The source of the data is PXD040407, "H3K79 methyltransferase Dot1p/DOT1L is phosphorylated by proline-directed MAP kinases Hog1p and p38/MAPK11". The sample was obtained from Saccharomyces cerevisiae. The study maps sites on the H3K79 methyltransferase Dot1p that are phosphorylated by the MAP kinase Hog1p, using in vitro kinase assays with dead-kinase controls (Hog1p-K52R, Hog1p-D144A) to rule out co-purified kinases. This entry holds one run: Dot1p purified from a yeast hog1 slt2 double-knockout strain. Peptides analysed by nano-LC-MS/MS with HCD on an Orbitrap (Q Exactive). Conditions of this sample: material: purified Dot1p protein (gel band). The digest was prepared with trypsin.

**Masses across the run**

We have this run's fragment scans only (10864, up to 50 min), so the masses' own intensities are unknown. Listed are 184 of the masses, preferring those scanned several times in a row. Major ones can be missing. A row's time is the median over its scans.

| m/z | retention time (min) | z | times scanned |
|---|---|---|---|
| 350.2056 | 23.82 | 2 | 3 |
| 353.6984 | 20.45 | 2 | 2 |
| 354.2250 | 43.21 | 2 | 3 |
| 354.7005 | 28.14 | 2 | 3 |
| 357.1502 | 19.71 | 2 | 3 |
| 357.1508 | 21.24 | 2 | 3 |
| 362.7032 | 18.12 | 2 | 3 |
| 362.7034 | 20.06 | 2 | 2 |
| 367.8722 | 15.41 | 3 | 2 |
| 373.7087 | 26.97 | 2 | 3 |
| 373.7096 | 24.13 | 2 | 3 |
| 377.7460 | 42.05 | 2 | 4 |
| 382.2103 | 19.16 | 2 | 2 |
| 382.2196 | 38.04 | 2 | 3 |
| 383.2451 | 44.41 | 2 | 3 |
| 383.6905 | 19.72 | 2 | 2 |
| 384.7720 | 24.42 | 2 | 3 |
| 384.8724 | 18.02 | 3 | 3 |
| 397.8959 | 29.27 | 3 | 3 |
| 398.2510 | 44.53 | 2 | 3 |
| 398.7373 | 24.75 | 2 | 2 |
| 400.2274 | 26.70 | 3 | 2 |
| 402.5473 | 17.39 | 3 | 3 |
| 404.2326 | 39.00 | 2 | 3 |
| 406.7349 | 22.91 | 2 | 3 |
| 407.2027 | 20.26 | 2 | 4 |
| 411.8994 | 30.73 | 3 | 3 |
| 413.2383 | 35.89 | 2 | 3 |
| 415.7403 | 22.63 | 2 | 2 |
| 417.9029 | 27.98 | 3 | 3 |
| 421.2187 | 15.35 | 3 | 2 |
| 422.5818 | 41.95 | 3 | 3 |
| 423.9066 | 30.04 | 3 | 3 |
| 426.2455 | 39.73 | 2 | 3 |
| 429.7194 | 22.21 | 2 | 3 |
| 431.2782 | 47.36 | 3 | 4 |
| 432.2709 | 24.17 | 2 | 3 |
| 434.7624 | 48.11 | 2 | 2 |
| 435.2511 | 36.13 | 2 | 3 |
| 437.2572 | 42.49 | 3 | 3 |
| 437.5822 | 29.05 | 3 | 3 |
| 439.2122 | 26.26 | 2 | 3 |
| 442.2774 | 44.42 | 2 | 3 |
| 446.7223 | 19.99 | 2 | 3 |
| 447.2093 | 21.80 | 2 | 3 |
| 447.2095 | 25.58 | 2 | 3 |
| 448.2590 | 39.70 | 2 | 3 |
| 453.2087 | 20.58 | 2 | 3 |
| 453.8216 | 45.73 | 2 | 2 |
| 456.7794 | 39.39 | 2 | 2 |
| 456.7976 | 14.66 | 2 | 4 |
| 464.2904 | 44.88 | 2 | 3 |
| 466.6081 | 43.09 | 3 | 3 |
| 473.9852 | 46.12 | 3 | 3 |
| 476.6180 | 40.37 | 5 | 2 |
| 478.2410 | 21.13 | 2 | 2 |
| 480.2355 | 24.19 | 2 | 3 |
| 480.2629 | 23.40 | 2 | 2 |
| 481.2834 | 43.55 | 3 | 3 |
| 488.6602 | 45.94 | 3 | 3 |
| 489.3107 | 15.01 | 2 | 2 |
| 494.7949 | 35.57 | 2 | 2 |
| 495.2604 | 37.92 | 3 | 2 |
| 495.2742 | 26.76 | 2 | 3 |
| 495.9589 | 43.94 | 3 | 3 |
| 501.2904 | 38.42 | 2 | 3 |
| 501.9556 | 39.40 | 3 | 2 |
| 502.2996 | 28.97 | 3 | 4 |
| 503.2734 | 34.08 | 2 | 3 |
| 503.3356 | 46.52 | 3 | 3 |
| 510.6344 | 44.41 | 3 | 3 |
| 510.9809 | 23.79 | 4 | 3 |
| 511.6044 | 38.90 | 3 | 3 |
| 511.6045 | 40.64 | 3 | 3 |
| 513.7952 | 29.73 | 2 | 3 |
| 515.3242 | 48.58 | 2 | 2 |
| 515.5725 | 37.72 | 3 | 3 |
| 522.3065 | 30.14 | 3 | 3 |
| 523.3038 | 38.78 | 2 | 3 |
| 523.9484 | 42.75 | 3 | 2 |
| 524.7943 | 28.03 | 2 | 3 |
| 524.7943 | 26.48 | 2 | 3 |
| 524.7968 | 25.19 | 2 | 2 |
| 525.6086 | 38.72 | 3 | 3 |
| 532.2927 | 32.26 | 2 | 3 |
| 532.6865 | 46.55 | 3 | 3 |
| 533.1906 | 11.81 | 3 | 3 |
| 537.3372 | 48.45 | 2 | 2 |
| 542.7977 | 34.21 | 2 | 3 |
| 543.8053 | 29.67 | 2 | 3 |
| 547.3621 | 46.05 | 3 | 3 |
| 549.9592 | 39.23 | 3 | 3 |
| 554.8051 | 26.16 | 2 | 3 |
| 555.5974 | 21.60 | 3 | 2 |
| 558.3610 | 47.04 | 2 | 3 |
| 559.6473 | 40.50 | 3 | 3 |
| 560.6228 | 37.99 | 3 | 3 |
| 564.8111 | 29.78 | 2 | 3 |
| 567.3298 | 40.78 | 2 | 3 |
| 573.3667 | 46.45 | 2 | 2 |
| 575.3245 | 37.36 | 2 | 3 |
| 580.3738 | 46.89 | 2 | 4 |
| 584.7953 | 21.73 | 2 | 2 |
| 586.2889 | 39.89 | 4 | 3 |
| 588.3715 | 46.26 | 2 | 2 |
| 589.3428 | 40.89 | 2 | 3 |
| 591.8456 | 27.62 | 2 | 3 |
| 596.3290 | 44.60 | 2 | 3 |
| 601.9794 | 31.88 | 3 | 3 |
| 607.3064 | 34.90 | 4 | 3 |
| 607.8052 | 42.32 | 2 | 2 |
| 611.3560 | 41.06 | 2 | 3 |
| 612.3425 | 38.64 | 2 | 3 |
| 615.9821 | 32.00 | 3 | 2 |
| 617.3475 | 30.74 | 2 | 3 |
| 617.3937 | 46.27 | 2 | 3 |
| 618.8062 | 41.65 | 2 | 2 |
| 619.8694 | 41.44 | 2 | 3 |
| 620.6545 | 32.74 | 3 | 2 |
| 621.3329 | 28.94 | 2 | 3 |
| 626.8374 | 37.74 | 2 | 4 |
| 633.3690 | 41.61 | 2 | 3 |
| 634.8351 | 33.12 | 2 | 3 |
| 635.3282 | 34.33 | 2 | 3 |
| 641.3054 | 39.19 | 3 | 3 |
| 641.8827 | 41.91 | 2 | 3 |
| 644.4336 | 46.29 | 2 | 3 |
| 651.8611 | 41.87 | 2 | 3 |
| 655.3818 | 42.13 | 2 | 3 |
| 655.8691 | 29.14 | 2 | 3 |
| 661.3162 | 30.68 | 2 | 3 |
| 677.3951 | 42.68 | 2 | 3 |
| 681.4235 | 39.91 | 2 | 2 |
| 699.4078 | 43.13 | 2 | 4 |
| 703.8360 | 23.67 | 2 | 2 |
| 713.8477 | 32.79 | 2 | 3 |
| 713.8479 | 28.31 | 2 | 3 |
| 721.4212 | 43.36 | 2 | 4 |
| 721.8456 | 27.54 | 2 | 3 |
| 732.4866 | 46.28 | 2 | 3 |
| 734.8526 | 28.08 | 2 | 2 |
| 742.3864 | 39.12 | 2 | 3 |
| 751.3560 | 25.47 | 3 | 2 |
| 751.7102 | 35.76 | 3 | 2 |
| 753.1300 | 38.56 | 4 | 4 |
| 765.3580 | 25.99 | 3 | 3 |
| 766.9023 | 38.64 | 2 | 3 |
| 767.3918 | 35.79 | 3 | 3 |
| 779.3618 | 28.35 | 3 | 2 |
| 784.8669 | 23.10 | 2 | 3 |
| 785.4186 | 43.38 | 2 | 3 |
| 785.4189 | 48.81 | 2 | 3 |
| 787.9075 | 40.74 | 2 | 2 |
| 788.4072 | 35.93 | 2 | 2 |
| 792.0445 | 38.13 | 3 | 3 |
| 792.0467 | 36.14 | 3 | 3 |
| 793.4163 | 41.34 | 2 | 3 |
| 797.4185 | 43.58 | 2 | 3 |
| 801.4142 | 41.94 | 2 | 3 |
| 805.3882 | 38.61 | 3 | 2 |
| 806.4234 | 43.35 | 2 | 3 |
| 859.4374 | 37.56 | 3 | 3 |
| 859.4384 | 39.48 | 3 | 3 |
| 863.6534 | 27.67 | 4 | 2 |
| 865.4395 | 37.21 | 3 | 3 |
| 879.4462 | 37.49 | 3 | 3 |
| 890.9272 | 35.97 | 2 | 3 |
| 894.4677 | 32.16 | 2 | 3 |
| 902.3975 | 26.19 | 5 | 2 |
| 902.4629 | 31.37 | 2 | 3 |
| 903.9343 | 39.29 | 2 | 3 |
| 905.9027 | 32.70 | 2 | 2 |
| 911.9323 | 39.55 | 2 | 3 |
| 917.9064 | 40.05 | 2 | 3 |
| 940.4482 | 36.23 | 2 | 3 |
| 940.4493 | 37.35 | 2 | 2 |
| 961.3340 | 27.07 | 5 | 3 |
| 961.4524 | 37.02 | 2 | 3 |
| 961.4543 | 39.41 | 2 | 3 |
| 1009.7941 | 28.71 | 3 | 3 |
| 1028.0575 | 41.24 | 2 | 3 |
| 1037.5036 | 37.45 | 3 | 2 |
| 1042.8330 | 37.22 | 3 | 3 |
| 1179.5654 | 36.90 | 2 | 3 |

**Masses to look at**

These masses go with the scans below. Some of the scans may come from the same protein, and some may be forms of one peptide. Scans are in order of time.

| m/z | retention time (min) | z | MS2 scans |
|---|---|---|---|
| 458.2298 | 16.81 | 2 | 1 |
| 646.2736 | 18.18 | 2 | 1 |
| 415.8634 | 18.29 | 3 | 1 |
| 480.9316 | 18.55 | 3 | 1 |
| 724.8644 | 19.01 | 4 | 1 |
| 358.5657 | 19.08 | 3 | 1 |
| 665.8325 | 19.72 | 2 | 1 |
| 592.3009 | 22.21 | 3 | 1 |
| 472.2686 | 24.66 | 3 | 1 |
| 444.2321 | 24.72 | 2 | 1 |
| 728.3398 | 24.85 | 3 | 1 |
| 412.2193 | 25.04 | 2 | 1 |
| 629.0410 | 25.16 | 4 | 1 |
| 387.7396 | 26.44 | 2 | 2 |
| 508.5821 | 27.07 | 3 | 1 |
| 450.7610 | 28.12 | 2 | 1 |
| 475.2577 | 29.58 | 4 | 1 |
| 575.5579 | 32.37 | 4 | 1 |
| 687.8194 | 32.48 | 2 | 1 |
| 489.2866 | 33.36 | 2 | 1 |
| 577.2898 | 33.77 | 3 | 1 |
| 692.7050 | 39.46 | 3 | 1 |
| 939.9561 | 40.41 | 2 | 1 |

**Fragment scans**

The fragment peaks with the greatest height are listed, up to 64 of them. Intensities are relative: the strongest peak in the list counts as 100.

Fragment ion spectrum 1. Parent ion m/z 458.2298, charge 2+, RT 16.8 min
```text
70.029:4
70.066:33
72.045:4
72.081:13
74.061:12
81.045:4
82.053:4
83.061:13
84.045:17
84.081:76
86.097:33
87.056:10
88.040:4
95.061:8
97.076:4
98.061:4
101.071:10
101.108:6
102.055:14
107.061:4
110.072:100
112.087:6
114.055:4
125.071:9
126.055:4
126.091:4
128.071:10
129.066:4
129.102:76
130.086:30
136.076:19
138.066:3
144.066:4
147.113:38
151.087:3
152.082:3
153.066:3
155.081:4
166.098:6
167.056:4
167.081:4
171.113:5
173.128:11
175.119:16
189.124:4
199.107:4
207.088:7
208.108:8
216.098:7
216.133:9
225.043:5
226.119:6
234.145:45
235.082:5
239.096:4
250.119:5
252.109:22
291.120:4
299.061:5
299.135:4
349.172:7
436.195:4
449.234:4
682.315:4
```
Ranking: {"HNTTIDSK": "high, 98%"}
Source protein: Post-transcriptional regulator MKT1 (MKT1, P40850)
Peak labels: {"74.061": "immonium T", "84.081": "immonium K-NH3", "86.097": "immonium L/I", "87.056": "immonium N", "88.040": "immonium D", "101.108": "immonium K", "110.072": "immonium H", "129.102": "y1-H2O", "130.086": "y1-NH3", "147.113": "y1", "216.133": "y2-H2O", "234.145": "y2", "235.082": "b2-NH3", "252.109": "b2", "349.172": "y3", "436.195": "b4-H2O", "682.315": "b6"}

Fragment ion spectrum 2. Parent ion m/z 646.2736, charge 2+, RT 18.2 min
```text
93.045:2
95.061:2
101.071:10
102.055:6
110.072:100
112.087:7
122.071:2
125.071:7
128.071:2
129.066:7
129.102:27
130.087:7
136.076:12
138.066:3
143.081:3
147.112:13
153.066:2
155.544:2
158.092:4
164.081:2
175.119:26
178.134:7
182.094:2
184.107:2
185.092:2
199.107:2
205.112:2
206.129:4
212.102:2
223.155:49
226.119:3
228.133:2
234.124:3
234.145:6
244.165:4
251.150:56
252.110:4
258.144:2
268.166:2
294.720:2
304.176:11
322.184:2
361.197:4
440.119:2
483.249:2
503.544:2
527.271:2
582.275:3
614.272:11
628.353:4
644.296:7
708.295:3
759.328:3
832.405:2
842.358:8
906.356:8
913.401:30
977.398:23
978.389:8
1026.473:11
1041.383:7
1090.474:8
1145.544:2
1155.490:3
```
Ranking: {"HLAM(+15.99)DQEM(+15.99)ER": "low, 40%"}
Source protein: Stress response protein NST1 (NST1, P53935), if the peptide is right
Peak labels: {"101.071": "immonium Q", "102.055": "immonium E", "110.072": "immonium H", "112.087": "immonium R-NH3", "158.092": "y1-NH3", "175.119": "y1", "223.155": "a2", "251.150": "b2", "304.176": "b3-H2O", "322.184": "b3", "614.272": "precursor-CH4SO++", "644.296": "y5-CH4SO", "708.295": "y5", "759.328": "y6-CH4SO", "906.356": "y7-CH4SO", "977.398": "y8-CH4SO", "1041.383": "y8", "1090.474": "y9-CH4SO"}

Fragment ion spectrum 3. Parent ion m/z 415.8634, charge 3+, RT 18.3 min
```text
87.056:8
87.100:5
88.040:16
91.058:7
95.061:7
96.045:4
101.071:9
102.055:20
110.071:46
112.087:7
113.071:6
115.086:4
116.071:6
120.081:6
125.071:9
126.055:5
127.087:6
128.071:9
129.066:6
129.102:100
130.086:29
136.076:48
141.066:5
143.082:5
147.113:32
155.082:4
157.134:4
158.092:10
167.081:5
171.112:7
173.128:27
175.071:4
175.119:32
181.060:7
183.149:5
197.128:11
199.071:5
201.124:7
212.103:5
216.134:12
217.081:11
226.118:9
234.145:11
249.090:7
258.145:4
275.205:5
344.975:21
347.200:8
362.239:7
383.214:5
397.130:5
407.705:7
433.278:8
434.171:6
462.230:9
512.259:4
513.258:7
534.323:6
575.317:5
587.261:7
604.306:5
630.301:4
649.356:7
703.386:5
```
Ranking: {"M(+15.99)TNAYDTASKK": "high, 99%"}
Source protein: Stress response protein NST1 (NST1, P53935)
Peak labels: {"87.056": "immonium N", "88.040": "immonium D", "129.102": "y1-H2O", "130.086": "y1-NH3", "136.076": "immonium Y", "147.113": "y1", "249.090": "b2", "275.205": "y2", "362.239": "y3", "433.278": "y4", "434.171": "b4", "534.323": "y5", "649.356": "y6"}

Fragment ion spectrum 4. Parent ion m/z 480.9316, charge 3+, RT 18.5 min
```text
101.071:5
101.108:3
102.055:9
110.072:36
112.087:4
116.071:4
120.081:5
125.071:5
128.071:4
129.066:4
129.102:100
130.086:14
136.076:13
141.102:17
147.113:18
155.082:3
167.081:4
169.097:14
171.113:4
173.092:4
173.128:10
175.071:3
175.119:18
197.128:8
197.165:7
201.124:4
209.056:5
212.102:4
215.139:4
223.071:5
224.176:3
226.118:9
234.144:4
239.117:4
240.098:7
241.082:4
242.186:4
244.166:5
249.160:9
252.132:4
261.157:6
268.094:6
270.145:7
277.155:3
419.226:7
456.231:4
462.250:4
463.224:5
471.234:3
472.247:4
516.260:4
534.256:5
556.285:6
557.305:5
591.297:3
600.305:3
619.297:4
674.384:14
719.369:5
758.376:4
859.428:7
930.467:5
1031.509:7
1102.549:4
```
Ranking: {"KIPATATTTHGNTK": "high, 99%"}
Source protein: Vacuolar membrane-associated protein IML1 (IML1, P47170)
Peak labels: {"101.108": "a1", "110.072": "immonium H", "116.071": "y2-NH3++", "129.102": "y1-H2O", "130.086": "y1-NH3", "147.113": "y1", "173.092": "y3-NH3++", "197.128": "b4-NH3++", "224.176": "b2-H2O", "242.186": "b2", "252.132": "int(PAT-H2O)", "270.145": "int(PAT)", "419.226": "y4", "516.260": "y10++", "556.285": "y5", "591.297": "y12-H2O++", "600.305": "y12++", "758.376": "y7", "859.428": "y8", "930.467": "y9", "1031.509": "y10", "1102.549": "y11"}

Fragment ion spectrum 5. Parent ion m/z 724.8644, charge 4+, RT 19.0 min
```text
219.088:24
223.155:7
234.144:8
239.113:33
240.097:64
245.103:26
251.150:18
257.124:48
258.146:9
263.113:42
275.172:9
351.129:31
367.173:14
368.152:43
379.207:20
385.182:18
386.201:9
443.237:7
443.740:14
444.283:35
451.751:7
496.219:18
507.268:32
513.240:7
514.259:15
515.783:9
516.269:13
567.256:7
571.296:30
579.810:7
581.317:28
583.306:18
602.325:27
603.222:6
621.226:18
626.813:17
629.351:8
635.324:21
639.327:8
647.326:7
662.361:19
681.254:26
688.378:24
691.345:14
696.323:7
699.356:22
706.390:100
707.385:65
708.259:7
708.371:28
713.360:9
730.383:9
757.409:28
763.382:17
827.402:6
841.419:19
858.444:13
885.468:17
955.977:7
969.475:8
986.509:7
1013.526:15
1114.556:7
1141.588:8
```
Ranking: none found

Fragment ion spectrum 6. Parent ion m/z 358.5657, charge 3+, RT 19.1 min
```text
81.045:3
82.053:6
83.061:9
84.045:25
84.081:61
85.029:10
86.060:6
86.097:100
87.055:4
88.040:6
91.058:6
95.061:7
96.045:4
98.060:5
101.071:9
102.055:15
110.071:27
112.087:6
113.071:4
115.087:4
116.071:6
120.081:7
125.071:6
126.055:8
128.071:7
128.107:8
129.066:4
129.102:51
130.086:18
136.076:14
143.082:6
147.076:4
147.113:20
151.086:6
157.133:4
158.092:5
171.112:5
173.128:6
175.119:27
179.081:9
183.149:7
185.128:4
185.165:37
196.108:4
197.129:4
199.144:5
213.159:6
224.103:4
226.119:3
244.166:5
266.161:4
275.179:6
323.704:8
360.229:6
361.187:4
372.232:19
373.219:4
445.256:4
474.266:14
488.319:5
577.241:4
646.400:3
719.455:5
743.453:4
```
Ranking: unidentified

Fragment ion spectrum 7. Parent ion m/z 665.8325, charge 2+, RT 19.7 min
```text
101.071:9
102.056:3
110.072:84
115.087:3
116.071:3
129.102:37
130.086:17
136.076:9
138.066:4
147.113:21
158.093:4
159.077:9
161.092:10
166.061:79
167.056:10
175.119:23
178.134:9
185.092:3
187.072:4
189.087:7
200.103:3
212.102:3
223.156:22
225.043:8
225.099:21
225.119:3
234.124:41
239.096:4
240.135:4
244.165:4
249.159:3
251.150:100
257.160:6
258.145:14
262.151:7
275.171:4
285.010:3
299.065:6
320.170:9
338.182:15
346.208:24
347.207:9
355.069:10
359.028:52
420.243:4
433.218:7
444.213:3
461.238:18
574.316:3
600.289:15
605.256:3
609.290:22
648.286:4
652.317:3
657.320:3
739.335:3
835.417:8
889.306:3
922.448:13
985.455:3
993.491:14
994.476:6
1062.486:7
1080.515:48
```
Ranking: {"IHSASSSSLDAQK": "high, 99%"}
Source protein: Vacuolar membrane-associated protein IML1 (IML1, P47170)
Peak labels: {"101.071": "immonium Q", "110.072": "immonium H", "129.102": "y1-H2O", "130.086": "y1-NH3", "147.113": "y1", "159.077": "int(SA)", "187.072": "int(DA)", "200.103": "int(AQ)", "223.156": "a2", "225.099": "int(HS)", "251.150": "b2", "257.160": "y2-H2O", "258.145": "y2-NH3", "275.171": "y2", "320.170": "b3-H2O", "338.182": "b3", "346.208": "y3", "444.213": "y4-NH3", "461.238": "y4", "574.316": "y5", "600.289": "y12-H2O++", "609.290": "y12++", "657.320": "precursor-NH3++", "739.335": "b8-H2O", "835.417": "y8", "922.448": "y9", "985.455": "b10", "993.491": "y10", "1080.515": "y11"}

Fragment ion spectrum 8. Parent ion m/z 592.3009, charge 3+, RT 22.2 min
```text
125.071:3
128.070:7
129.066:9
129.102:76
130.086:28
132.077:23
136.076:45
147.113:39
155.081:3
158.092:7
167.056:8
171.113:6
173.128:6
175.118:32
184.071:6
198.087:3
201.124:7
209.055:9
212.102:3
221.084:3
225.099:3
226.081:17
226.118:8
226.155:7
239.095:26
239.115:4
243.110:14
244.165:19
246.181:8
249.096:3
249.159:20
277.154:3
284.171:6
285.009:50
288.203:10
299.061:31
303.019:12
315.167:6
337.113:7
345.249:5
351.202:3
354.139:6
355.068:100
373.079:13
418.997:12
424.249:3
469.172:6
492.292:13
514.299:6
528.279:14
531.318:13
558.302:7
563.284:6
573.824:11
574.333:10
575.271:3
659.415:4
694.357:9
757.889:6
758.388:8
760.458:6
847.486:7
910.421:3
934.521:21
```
Ranking: {"NQQQNDLSSTKGEVVK": "high, 99%"}
Source protein: Stress response protein NST1 (NST1, P53935)
Peak labels: {"129.102": "y1-H2O", "130.086": "y1-NH3", "147.113": "y1", "173.128": "y3++", "225.099": "b2-H2O", "226.081": "b2-NH3", "243.110": "b2", "246.181": "y2", "315.167": "int(KGE)", "345.249": "y3", "354.139": "b3-NH3", "424.249": "y8++", "531.318": "y5", "659.415": "y6", "694.357": "y13-NH3++", "757.889": "y14-H2O++", "758.388": "y14-NH3++", "760.458": "y7", "847.486": "y8", "934.521": "y9"}

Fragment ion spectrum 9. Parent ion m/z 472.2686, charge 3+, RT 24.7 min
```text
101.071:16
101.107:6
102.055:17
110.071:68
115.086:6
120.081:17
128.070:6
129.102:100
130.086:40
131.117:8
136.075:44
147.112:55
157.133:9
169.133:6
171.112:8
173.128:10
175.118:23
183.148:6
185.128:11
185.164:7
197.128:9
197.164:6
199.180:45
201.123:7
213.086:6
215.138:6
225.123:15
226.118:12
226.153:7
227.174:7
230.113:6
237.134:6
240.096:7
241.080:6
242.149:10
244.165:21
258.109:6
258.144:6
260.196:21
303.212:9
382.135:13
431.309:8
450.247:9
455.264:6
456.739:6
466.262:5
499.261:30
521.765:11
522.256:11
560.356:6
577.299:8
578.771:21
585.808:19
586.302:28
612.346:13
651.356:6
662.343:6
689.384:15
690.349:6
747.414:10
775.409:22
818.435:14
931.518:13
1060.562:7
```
Ranking: {"LLQELEEEKRK": "high, 99%"}
Source protein: Stress response protein NST1 (NST1, P53935)
Peak labels: {"101.071": "immonium Q", "101.107": "immonium K", "102.055": "immonium E", "129.102": "y1-H2O", "130.086": "y1-NH3", "147.112": "y1", "199.180": "a2", "227.174": "b2", "303.212": "y2", "431.309": "y3", "466.262": "y7++", "560.356": "y4", "585.808": "y9-H2O++", "586.302": "y9-NH3++", "651.356": "y10++", "818.435": "y6", "931.518": "y7", "1060.562": "y8"}

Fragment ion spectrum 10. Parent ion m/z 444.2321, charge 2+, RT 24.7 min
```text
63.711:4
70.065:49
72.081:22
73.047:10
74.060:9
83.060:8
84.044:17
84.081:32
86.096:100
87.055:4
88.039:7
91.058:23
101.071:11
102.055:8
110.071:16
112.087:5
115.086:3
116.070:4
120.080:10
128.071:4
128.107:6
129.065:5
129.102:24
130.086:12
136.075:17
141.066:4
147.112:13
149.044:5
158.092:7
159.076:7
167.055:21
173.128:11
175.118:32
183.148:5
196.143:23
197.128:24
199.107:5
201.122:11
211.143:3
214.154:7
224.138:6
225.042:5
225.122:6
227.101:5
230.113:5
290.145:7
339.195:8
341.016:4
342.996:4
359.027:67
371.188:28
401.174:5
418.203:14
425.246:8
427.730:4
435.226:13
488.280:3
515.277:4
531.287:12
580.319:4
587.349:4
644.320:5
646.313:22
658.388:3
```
Ranking: {"QLDLQDR": "high, 99%"}
Source protein: N-terminal acetyltransferase A complex subunit NAT1 (NAT1, P12945)
Peak labels: {"84.044": "immonium Q-NH3", "86.096": "immonium L/I", "88.039": "immonium D", "101.071": "a1", "112.087": "immonium R-NH3", "158.092": "y1-NH3", "175.118": "y1", "214.154": "a2", "224.138": "b2-H2O", "225.122": "b2-NH3", "290.145": "y2", "401.174": "y3-NH3", "418.203": "y3", "435.226": "precursor-H2O++", "531.287": "y4", "646.313": "y5"}

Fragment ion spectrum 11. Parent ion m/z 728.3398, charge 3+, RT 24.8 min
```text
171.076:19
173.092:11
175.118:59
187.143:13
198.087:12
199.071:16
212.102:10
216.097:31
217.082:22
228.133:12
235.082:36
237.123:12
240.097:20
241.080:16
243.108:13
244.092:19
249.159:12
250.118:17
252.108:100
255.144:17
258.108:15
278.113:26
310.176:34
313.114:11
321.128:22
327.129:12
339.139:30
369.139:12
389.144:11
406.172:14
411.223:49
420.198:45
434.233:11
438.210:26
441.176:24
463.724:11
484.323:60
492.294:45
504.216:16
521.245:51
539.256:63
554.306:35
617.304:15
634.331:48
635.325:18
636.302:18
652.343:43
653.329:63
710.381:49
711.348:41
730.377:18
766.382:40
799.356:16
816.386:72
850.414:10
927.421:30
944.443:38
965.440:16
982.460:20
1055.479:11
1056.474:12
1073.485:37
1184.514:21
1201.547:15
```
Ranking: {"NHSVTLNTDQEQYNQTYK": "high, 99%"}
Source protein: Vacuolar membrane-associated protein IML1 (IML1, P47170)
Peak labels: {"198.087": "int(NT-H2O)", "199.071": "int(TD-H2O)", "216.097": "int(NT)", "217.082": "int(TD)", "228.133": "int(LN)", "235.082": "b2-NH3", "240.097": "int(QE-H2O)", "243.108": "int(NQ)", "244.092": "int(DQ)", "250.118": "int(YN-CO)", "252.108": "b2", "258.108": "int(QE)", "278.113": "int(YN)", "310.176": "y2", "321.128": "b3-H2O", "339.139": "b3", "406.172": "int(QYN)", "411.223": "y3", "420.198": "b4-H2O", "438.210": "b4", "463.724": "y7-H2O++", "521.245": "b5-H2O", "539.256": "b5", "634.331": "b6-H2O", "636.302": "y5-NH3", "652.343": "b6", "653.329": "y5", "766.382": "b7", "799.356": "y6-NH3", "816.386": "y6", "927.421": "y7-NH3", "944.443": "y7", "965.440": "b9-NH3", "982.460": "b9", "1055.479": "y8-H2O", "1056.474": "y8-H2O iso1", "1073.485": "y8", "1184.514": "y9-NH3", "1201.547": "y9"}

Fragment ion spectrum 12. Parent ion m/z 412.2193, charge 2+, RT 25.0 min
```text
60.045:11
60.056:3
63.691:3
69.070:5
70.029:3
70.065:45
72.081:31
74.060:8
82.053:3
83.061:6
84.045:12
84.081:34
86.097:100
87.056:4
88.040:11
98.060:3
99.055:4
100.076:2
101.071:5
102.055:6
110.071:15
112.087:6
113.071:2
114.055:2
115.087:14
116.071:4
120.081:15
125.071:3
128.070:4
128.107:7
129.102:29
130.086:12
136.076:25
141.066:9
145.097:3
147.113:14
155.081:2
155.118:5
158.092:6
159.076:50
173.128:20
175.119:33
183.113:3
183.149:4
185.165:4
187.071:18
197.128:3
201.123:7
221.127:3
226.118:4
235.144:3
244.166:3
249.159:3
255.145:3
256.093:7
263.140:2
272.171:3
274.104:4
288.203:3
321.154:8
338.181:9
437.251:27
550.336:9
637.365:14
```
Ranking: {"DASIVYR": "high, 98%"}
Source protein: N-terminal acetyltransferase A complex subunit NAT1 (NAT1, P12945)
Peak labels: {"60.045": "immonium S", "72.081": "immonium V", "86.097": "immonium L/I", "88.040": "a1", "112.087": "immonium R-NH3", "136.076": "immonium Y", "158.092": "y1-NH3", "159.076": "a2", "173.128": "int(SI-CO)", "175.119": "y1", "183.113": "int(SI-H2O)", "187.071": "b2", "201.123": "int(SI)", "235.144": "int(VY-CO)", "256.093": "b3-H2O", "263.140": "int(VY)", "274.104": "b3", "321.154": "y2-NH3", "338.181": "y2", "437.251": "y3", "550.336": "y4", "637.365": "y5"}

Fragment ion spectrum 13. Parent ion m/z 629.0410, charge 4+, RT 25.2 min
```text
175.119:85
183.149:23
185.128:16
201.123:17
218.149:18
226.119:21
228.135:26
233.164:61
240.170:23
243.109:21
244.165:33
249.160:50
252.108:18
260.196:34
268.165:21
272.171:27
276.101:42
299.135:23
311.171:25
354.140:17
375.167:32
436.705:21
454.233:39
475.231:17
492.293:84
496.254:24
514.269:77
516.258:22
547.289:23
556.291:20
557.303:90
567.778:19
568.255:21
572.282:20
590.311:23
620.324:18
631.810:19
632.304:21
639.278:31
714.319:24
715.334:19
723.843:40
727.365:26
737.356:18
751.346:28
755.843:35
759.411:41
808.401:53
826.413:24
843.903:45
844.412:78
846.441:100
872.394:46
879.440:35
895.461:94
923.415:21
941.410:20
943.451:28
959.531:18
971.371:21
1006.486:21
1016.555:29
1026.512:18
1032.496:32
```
Ranking: no confident match

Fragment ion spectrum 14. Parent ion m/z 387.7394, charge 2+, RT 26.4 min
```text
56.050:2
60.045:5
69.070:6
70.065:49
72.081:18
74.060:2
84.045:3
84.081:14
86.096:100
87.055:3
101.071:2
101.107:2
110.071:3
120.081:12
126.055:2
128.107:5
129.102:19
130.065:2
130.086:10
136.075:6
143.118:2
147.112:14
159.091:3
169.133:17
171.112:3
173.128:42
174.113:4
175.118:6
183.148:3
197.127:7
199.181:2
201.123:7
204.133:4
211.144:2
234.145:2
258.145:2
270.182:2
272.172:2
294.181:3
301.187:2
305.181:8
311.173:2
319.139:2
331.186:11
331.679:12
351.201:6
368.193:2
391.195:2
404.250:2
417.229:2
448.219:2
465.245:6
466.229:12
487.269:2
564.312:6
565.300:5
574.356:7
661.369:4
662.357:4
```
Ranking: {"SIGLVTGK": "high, 99%"}
Source protein: Post-transcriptional regulator MKT1 (MKT1, P40850)
Peak labels: {"60.045": "a1", "72.081": "immonium V", "74.060": "immonium T", "84.081": "immonium K-NH3", "86.096": "immonium L/I", "101.107": "immonium K", "129.102": "y1-H2O", "130.086": "y1-NH3", "143.118": "int(IG-CO)", "147.112": "y1", "171.112": "int(IG)", "173.128": "a2", "201.123": "b2", "204.133": "y2", "258.145": "b3", "270.182": "int(GLV)", "305.181": "y3", "404.250": "y4", "574.356": "y6"}

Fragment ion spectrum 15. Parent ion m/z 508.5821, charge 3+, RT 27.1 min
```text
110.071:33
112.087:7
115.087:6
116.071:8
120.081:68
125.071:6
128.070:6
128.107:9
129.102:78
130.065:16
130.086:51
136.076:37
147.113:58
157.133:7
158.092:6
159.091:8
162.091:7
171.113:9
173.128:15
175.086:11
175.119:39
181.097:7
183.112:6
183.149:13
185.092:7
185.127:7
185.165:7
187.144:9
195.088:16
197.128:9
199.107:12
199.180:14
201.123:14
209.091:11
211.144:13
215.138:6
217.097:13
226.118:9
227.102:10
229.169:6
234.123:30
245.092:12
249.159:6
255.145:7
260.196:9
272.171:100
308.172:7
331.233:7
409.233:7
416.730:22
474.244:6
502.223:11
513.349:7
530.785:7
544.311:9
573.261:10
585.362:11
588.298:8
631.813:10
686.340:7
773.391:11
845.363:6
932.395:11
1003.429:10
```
Ranking: {"NFSDIDTREDAIK": "high, 99%"}
Source protein: Vacuolar membrane-associated protein IML1 (IML1, P47170)
Peak labels: {"112.087": "immonium R-NH3", "120.081": "immonium F", "129.102": "y1-H2O", "130.086": "y1-NH3", "147.113": "y1", "234.123": "a2", "245.092": "b2-NH3", "260.196": "y2", "331.233": "y3", "416.730": "y7++", "474.244": "y8++", "502.223": "int(DTRE)", "530.785": "y9++", "588.298": "y10++", "631.813": "y11++"}

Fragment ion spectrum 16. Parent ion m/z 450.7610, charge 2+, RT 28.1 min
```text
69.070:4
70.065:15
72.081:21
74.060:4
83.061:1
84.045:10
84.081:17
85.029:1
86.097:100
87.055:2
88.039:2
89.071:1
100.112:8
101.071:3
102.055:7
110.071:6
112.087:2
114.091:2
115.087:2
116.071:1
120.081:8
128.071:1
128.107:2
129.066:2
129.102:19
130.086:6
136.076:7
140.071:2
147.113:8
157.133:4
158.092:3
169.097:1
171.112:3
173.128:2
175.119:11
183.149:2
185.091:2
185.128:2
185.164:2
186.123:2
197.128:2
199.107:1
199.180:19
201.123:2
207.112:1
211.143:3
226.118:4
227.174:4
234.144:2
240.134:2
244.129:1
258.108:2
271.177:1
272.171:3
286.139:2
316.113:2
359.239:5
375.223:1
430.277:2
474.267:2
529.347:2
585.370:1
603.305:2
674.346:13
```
Ranking: {"LIAEDALR": "high, 99%"}
Source protein: Stress response protein NST1 (NST1, P53935)
Peak labels: {"84.045": "immonium E-H2O", "86.097": "immonium L/I", "88.039": "immonium D", "102.055": "immonium E", "112.087": "immonium R-NH3", "157.133": "int(IA-CO)", "158.092": "y1-NH3", "175.119": "y1", "185.128": "int(IA)", "199.180": "a2", "227.174": "b2", "271.177": "y2-NH3", "316.113": "int(AED)", "359.239": "y3", "474.267": "y4", "603.305": "y5", "674.346": "y6"}

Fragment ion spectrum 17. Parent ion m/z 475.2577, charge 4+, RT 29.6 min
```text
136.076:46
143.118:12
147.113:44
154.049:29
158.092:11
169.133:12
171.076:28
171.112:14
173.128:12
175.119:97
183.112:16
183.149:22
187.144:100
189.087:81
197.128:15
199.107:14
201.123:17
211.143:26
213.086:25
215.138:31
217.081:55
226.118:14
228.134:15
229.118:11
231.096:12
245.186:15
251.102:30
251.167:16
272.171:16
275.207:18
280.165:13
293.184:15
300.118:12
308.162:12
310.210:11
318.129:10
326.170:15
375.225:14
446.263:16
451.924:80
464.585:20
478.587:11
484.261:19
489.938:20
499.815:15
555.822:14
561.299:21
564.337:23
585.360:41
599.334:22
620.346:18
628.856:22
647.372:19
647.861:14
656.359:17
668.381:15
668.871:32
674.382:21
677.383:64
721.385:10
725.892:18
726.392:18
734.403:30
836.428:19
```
Ranking: {"SETLNPEEIRVEGLRR": "high, 99%"}
Source protein: Vacuolar membrane-associated protein IML1 (IML1, P47170)
Peak labels: {"143.118": "int(GL-CO)", "158.092": "y1-NH3", "171.112": "int(GL)", "175.119": "y1", "187.144": "int(TL-CO)", "189.087": "a2", "197.128": "int(TL-H2O)", "201.123": "int(VE-CO)", "213.086": "int(ET-H2O)", "215.138": "int(TL)", "217.081": "b2", "228.134": "int(LN)", "229.118": "int(VE)", "231.096": "int(ET)", "251.167": "y4++", "300.118": "b3-H2O", "318.129": "b3", "451.924": "y11+++", "489.938": "y12+++", "499.815": "y8++", "555.822": "y9-NH3++", "564.337": "y9++", "620.346": "y10-NH3++", "628.856": "y10++", "668.381": "y11-H2O++", "668.871": "y11-NH3++", "677.383": "y11++", "725.892": "y12-NH3++", "726.392": "y12-NH3++ iso1", "734.403": "y12++"}

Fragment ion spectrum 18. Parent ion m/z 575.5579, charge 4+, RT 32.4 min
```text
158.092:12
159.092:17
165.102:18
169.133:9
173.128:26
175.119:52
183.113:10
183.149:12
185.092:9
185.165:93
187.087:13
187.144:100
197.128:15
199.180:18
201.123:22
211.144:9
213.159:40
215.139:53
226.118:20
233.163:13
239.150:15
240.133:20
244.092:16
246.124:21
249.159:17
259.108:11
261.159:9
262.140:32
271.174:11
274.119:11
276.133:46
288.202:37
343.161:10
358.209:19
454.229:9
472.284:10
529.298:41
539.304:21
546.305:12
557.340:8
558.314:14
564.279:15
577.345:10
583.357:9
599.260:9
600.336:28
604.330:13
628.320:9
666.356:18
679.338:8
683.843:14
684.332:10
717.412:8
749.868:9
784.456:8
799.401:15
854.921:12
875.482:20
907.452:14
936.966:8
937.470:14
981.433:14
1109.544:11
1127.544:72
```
Ranking: {"VLTLFQVDQKPSNYHGPIDK": "high, 99%"}
Source protein: Post-transcriptional regulator MKT1 (MKT1, P40850)
Peak labels: {"185.165": "a2", "213.159": "b2", "262.140": "y2", "343.161": "int(QVD)", "529.298": "y5", "564.279": "y10++", "599.260": "int(PSNYH)", "628.320": "y11++", "666.356": "y6", "683.843": "y12-NH3++", "749.868": "y13++", "784.456": "b7-NH3", "799.401": "y14++", "854.921": "y15-NH3++", "936.966": "y16++", "937.470": "y16++ iso1", "1109.544": "y10-H2O", "1127.544": "y10"}

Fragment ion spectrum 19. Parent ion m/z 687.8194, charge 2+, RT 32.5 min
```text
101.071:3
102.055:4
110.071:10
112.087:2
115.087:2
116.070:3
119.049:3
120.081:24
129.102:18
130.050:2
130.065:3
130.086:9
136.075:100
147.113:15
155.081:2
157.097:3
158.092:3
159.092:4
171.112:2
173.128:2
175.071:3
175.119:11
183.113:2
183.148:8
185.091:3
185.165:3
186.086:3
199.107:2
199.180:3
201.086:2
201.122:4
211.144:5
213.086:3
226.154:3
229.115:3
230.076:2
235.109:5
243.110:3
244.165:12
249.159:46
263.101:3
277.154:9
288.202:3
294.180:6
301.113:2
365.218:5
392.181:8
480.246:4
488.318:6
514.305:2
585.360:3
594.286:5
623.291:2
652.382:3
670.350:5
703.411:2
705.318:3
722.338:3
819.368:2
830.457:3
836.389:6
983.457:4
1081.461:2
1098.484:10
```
Ranking: {"YLDFNQNDAFK": "high, 99%"}
Source protein: Vacuolar membrane-associated protein IML1 (IML1, P47170)
Peak labels: {"101.071": "immonium Q", "120.081": "immonium F", "129.102": "y1-H2O", "130.086": "y1-NH3", "136.075": "immonium Y", "147.113": "y1", "230.076": "int(ND)", "235.109": "int(DF-CO)", "243.110": "int(NQ)", "249.159": "a2", "263.101": "int(DF)", "277.154": "b2", "294.180": "y2", "301.113": "int(NDA)", "365.218": "y3", "392.181": "b3", "480.246": "y4", "594.286": "y5", "705.318": "y6-NH3", "819.368": "y7-NH3", "836.389": "y7", "983.457": "y8", "1081.461": "b9", "1098.484": "y9"}

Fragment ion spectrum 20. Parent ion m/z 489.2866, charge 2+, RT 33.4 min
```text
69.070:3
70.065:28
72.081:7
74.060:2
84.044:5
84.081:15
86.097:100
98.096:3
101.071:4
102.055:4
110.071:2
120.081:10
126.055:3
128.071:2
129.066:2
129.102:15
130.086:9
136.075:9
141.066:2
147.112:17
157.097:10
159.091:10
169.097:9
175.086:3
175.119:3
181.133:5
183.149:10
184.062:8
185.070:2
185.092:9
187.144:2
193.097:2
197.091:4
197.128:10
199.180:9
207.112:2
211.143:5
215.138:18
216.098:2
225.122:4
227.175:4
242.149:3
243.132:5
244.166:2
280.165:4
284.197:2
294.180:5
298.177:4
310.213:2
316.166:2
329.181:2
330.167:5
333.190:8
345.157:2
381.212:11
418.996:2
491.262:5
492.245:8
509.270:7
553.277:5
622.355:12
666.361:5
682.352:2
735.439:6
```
Ranking: {"ELIIQSFK": "high, 99%"}
Source protein: Stress response protein NST1 (NST1, P53935)
Peak labels: {"84.044": "immonium E-H2O", "84.081": "immonium K-NH3", "86.097": "immonium L/I", "101.071": "immonium Q", "102.055": "a1", "120.081": "immonium F", "129.102": "y1-H2O", "130.086": "y1-NH3", "147.112": "y1", "199.180": "int(LI-CO)", "215.138": "a2", "216.098": "int(QS)", "225.122": "b2-H2O", "227.175": "int(LI)", "242.149": "int(IQ)", "243.132": "b2", "294.180": "y2", "329.181": "int(IQS)", "381.212": "y3", "491.262": "y4-H2O", "492.245": "y4-NH3", "509.270": "y4", "622.355": "y5", "735.439": "y6"}

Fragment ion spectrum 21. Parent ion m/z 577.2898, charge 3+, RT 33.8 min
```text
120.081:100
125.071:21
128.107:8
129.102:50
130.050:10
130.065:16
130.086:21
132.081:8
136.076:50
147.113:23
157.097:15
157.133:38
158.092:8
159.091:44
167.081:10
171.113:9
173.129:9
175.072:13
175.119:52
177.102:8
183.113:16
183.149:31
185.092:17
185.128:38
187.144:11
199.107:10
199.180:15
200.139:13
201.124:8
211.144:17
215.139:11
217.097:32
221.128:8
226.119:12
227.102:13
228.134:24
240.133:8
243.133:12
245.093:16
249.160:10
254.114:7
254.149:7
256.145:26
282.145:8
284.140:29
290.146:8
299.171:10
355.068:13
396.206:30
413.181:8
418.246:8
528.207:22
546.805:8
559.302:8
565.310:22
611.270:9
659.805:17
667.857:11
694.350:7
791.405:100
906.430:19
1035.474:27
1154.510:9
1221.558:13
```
Ranking: {"LAINPWEDPEFKDR": "high, 98%"}
Source protein: Vacuolar membrane-associated protein IML1 (IML1, P47170)
Peak labels: {"120.081": "immonium F", "157.133": "a2", "158.092": "y1-NH3", "159.091": "immonium W", "175.119": "y1", "185.128": "b2", "199.107": "int(PE-CO)", "200.139": "int(IN-CO)", "227.102": "int(PE)", "228.134": "int(IN)", "256.145": "int(PW-CO)", "284.140": "int(PW)", "290.146": "y2", "299.171": "int(AIN)", "396.206": "y6++", "413.181": "int(PWE)", "418.246": "y3", "528.207": "int(PWED)", "565.310": "y4", "659.805": "y10++", "694.350": "y5", "791.405": "y6", "906.430": "y7", "1035.474": "y8", "1221.558": "y9"}

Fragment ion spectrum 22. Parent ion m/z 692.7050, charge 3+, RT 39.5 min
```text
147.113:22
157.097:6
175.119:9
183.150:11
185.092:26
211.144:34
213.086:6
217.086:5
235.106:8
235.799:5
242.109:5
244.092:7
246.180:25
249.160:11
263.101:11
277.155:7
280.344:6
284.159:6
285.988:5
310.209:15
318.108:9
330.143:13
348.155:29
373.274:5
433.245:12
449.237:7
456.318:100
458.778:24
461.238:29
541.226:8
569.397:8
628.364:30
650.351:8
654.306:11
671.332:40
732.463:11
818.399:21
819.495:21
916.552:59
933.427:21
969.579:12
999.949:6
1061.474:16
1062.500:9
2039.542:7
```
Ranking: {"KDEANLFDQVPSYIPLVK": "high, 99%"}
Source protein: Vacuolar membrane-associated protein IML1 (IML1, P47170)
Peak labels: {"147.113": "y1", "157.097": "int(PS-CO)", "183.150": "int(IP-CO)", "185.092": "int(PS)", "211.144": "int(IP)", "235.106": "int(FD-CO)", "244.092": "int(DQ)", "246.180": "y2", "249.160": "int(YI-CO)", "263.101": "int(FD)", "277.155": "int(YI)", "284.159": "int(VPS)", "310.209": "int(PLV)", "330.143": "int(PSY-H2O)", "348.155": "int(PSY)", "456.318": "y4", "458.778": "y8++", "461.238": "int(PSYI)", "541.226": "b5-NH3", "569.397": "y5", "654.306": "b6-NH3", "671.332": "b6", "732.463": "y6", "818.399": "b7", "819.495": "y7", "916.552": "y8", "933.427": "b8", "1061.474": "b9"}

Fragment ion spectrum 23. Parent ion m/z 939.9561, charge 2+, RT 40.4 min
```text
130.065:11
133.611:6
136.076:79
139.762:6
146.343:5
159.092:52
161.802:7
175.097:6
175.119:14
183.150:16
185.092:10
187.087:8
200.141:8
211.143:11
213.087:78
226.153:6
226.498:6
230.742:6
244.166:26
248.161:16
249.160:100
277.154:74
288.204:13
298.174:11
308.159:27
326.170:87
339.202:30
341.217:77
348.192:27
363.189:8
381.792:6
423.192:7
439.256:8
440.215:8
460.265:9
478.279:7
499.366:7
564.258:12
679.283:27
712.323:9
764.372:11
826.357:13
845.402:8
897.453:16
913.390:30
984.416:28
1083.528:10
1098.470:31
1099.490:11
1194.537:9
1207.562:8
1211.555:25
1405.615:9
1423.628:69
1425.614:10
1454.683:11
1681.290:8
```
Ranking: no confident match

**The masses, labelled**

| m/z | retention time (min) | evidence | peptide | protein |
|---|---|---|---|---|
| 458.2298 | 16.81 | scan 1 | HNTTIDSK | MKT1 |
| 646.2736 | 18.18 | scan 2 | HLAM(+15.99)DQEM(+15.99)ER (only a guess) | NST1, if the peptide is right |
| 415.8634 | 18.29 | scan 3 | M(+15.99)TNAYDTASKK | NST1 |
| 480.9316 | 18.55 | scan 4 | KIPATATTTHGNTK | IML1 |
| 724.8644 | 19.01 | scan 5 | not assigned | - |
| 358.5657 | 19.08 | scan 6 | not assigned | - |
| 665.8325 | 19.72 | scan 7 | IHSASSSSLDAQK | IML1 |
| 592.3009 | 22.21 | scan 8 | NQQQNDLSSTKGEVVK | NST1 |
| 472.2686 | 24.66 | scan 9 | LLQELEEEKRK | NST1 |
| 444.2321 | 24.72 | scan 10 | QLDLQDR | NAT1 |
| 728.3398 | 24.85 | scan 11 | NHSVTLNTDQEQYNQTYK | IML1 |
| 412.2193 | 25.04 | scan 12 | DASIVYR | NAT1 |
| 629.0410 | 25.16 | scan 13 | not assigned | - |
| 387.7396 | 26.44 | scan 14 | SIGLVTGK | MKT1 |
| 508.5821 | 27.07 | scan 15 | NFSDIDTREDAIK | IML1 |
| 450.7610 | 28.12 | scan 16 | LIAEDALR | NST1 |
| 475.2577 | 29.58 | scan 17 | SETLNPEEIRVEGLRR | IML1 |
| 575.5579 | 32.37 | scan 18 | VLTLFQVDQKPSNYHGPIDK | MKT1 |
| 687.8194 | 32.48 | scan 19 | YLDFNQNDAFK | IML1 |
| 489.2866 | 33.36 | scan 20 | ELIIQSFK | NST1 |
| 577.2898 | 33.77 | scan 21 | LAINPWEDPEFKDR | IML1 |
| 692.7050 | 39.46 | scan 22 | KDEANLFDQVPSYIPLVK | IML1 |
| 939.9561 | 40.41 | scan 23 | not assigned | - |

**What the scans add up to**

- Scans 1, 14 and 18: 3 peptides of Post-transcriptional regulator MKT1 (MKT1, P40850). These scans cover residues 161-168, 421-428 and 663-682 of its 830 residues.
- Scans 3, 8, 9, 16 and 20: 5 peptides of Stress response protein NST1 (NST1, P53935). These scans cover residues 187-202, 381-391, 417-424, 627-637 and 765-772 of its 1240 residues. Scan 2 may belong here too.
- Scans 4, 7, 11, 15, 17, 19, 21 and 22: 8 peptides of Vacuolar membrane-associated protein IML1 (IML1, P47170). These scans cover residues 600-613, 916-933, 975-985, 1013-1030, 1100-1115, 1230-1242, 1434-1447 and 1538-1550 of its 1584 residues.
- Scans 10 and 12: 2 peptides of N-terminal acetyltransferase A complex subunit NAT1 (NAT1, P12945). These scans cover residues 259-265 and 446-452 of its 854 residues.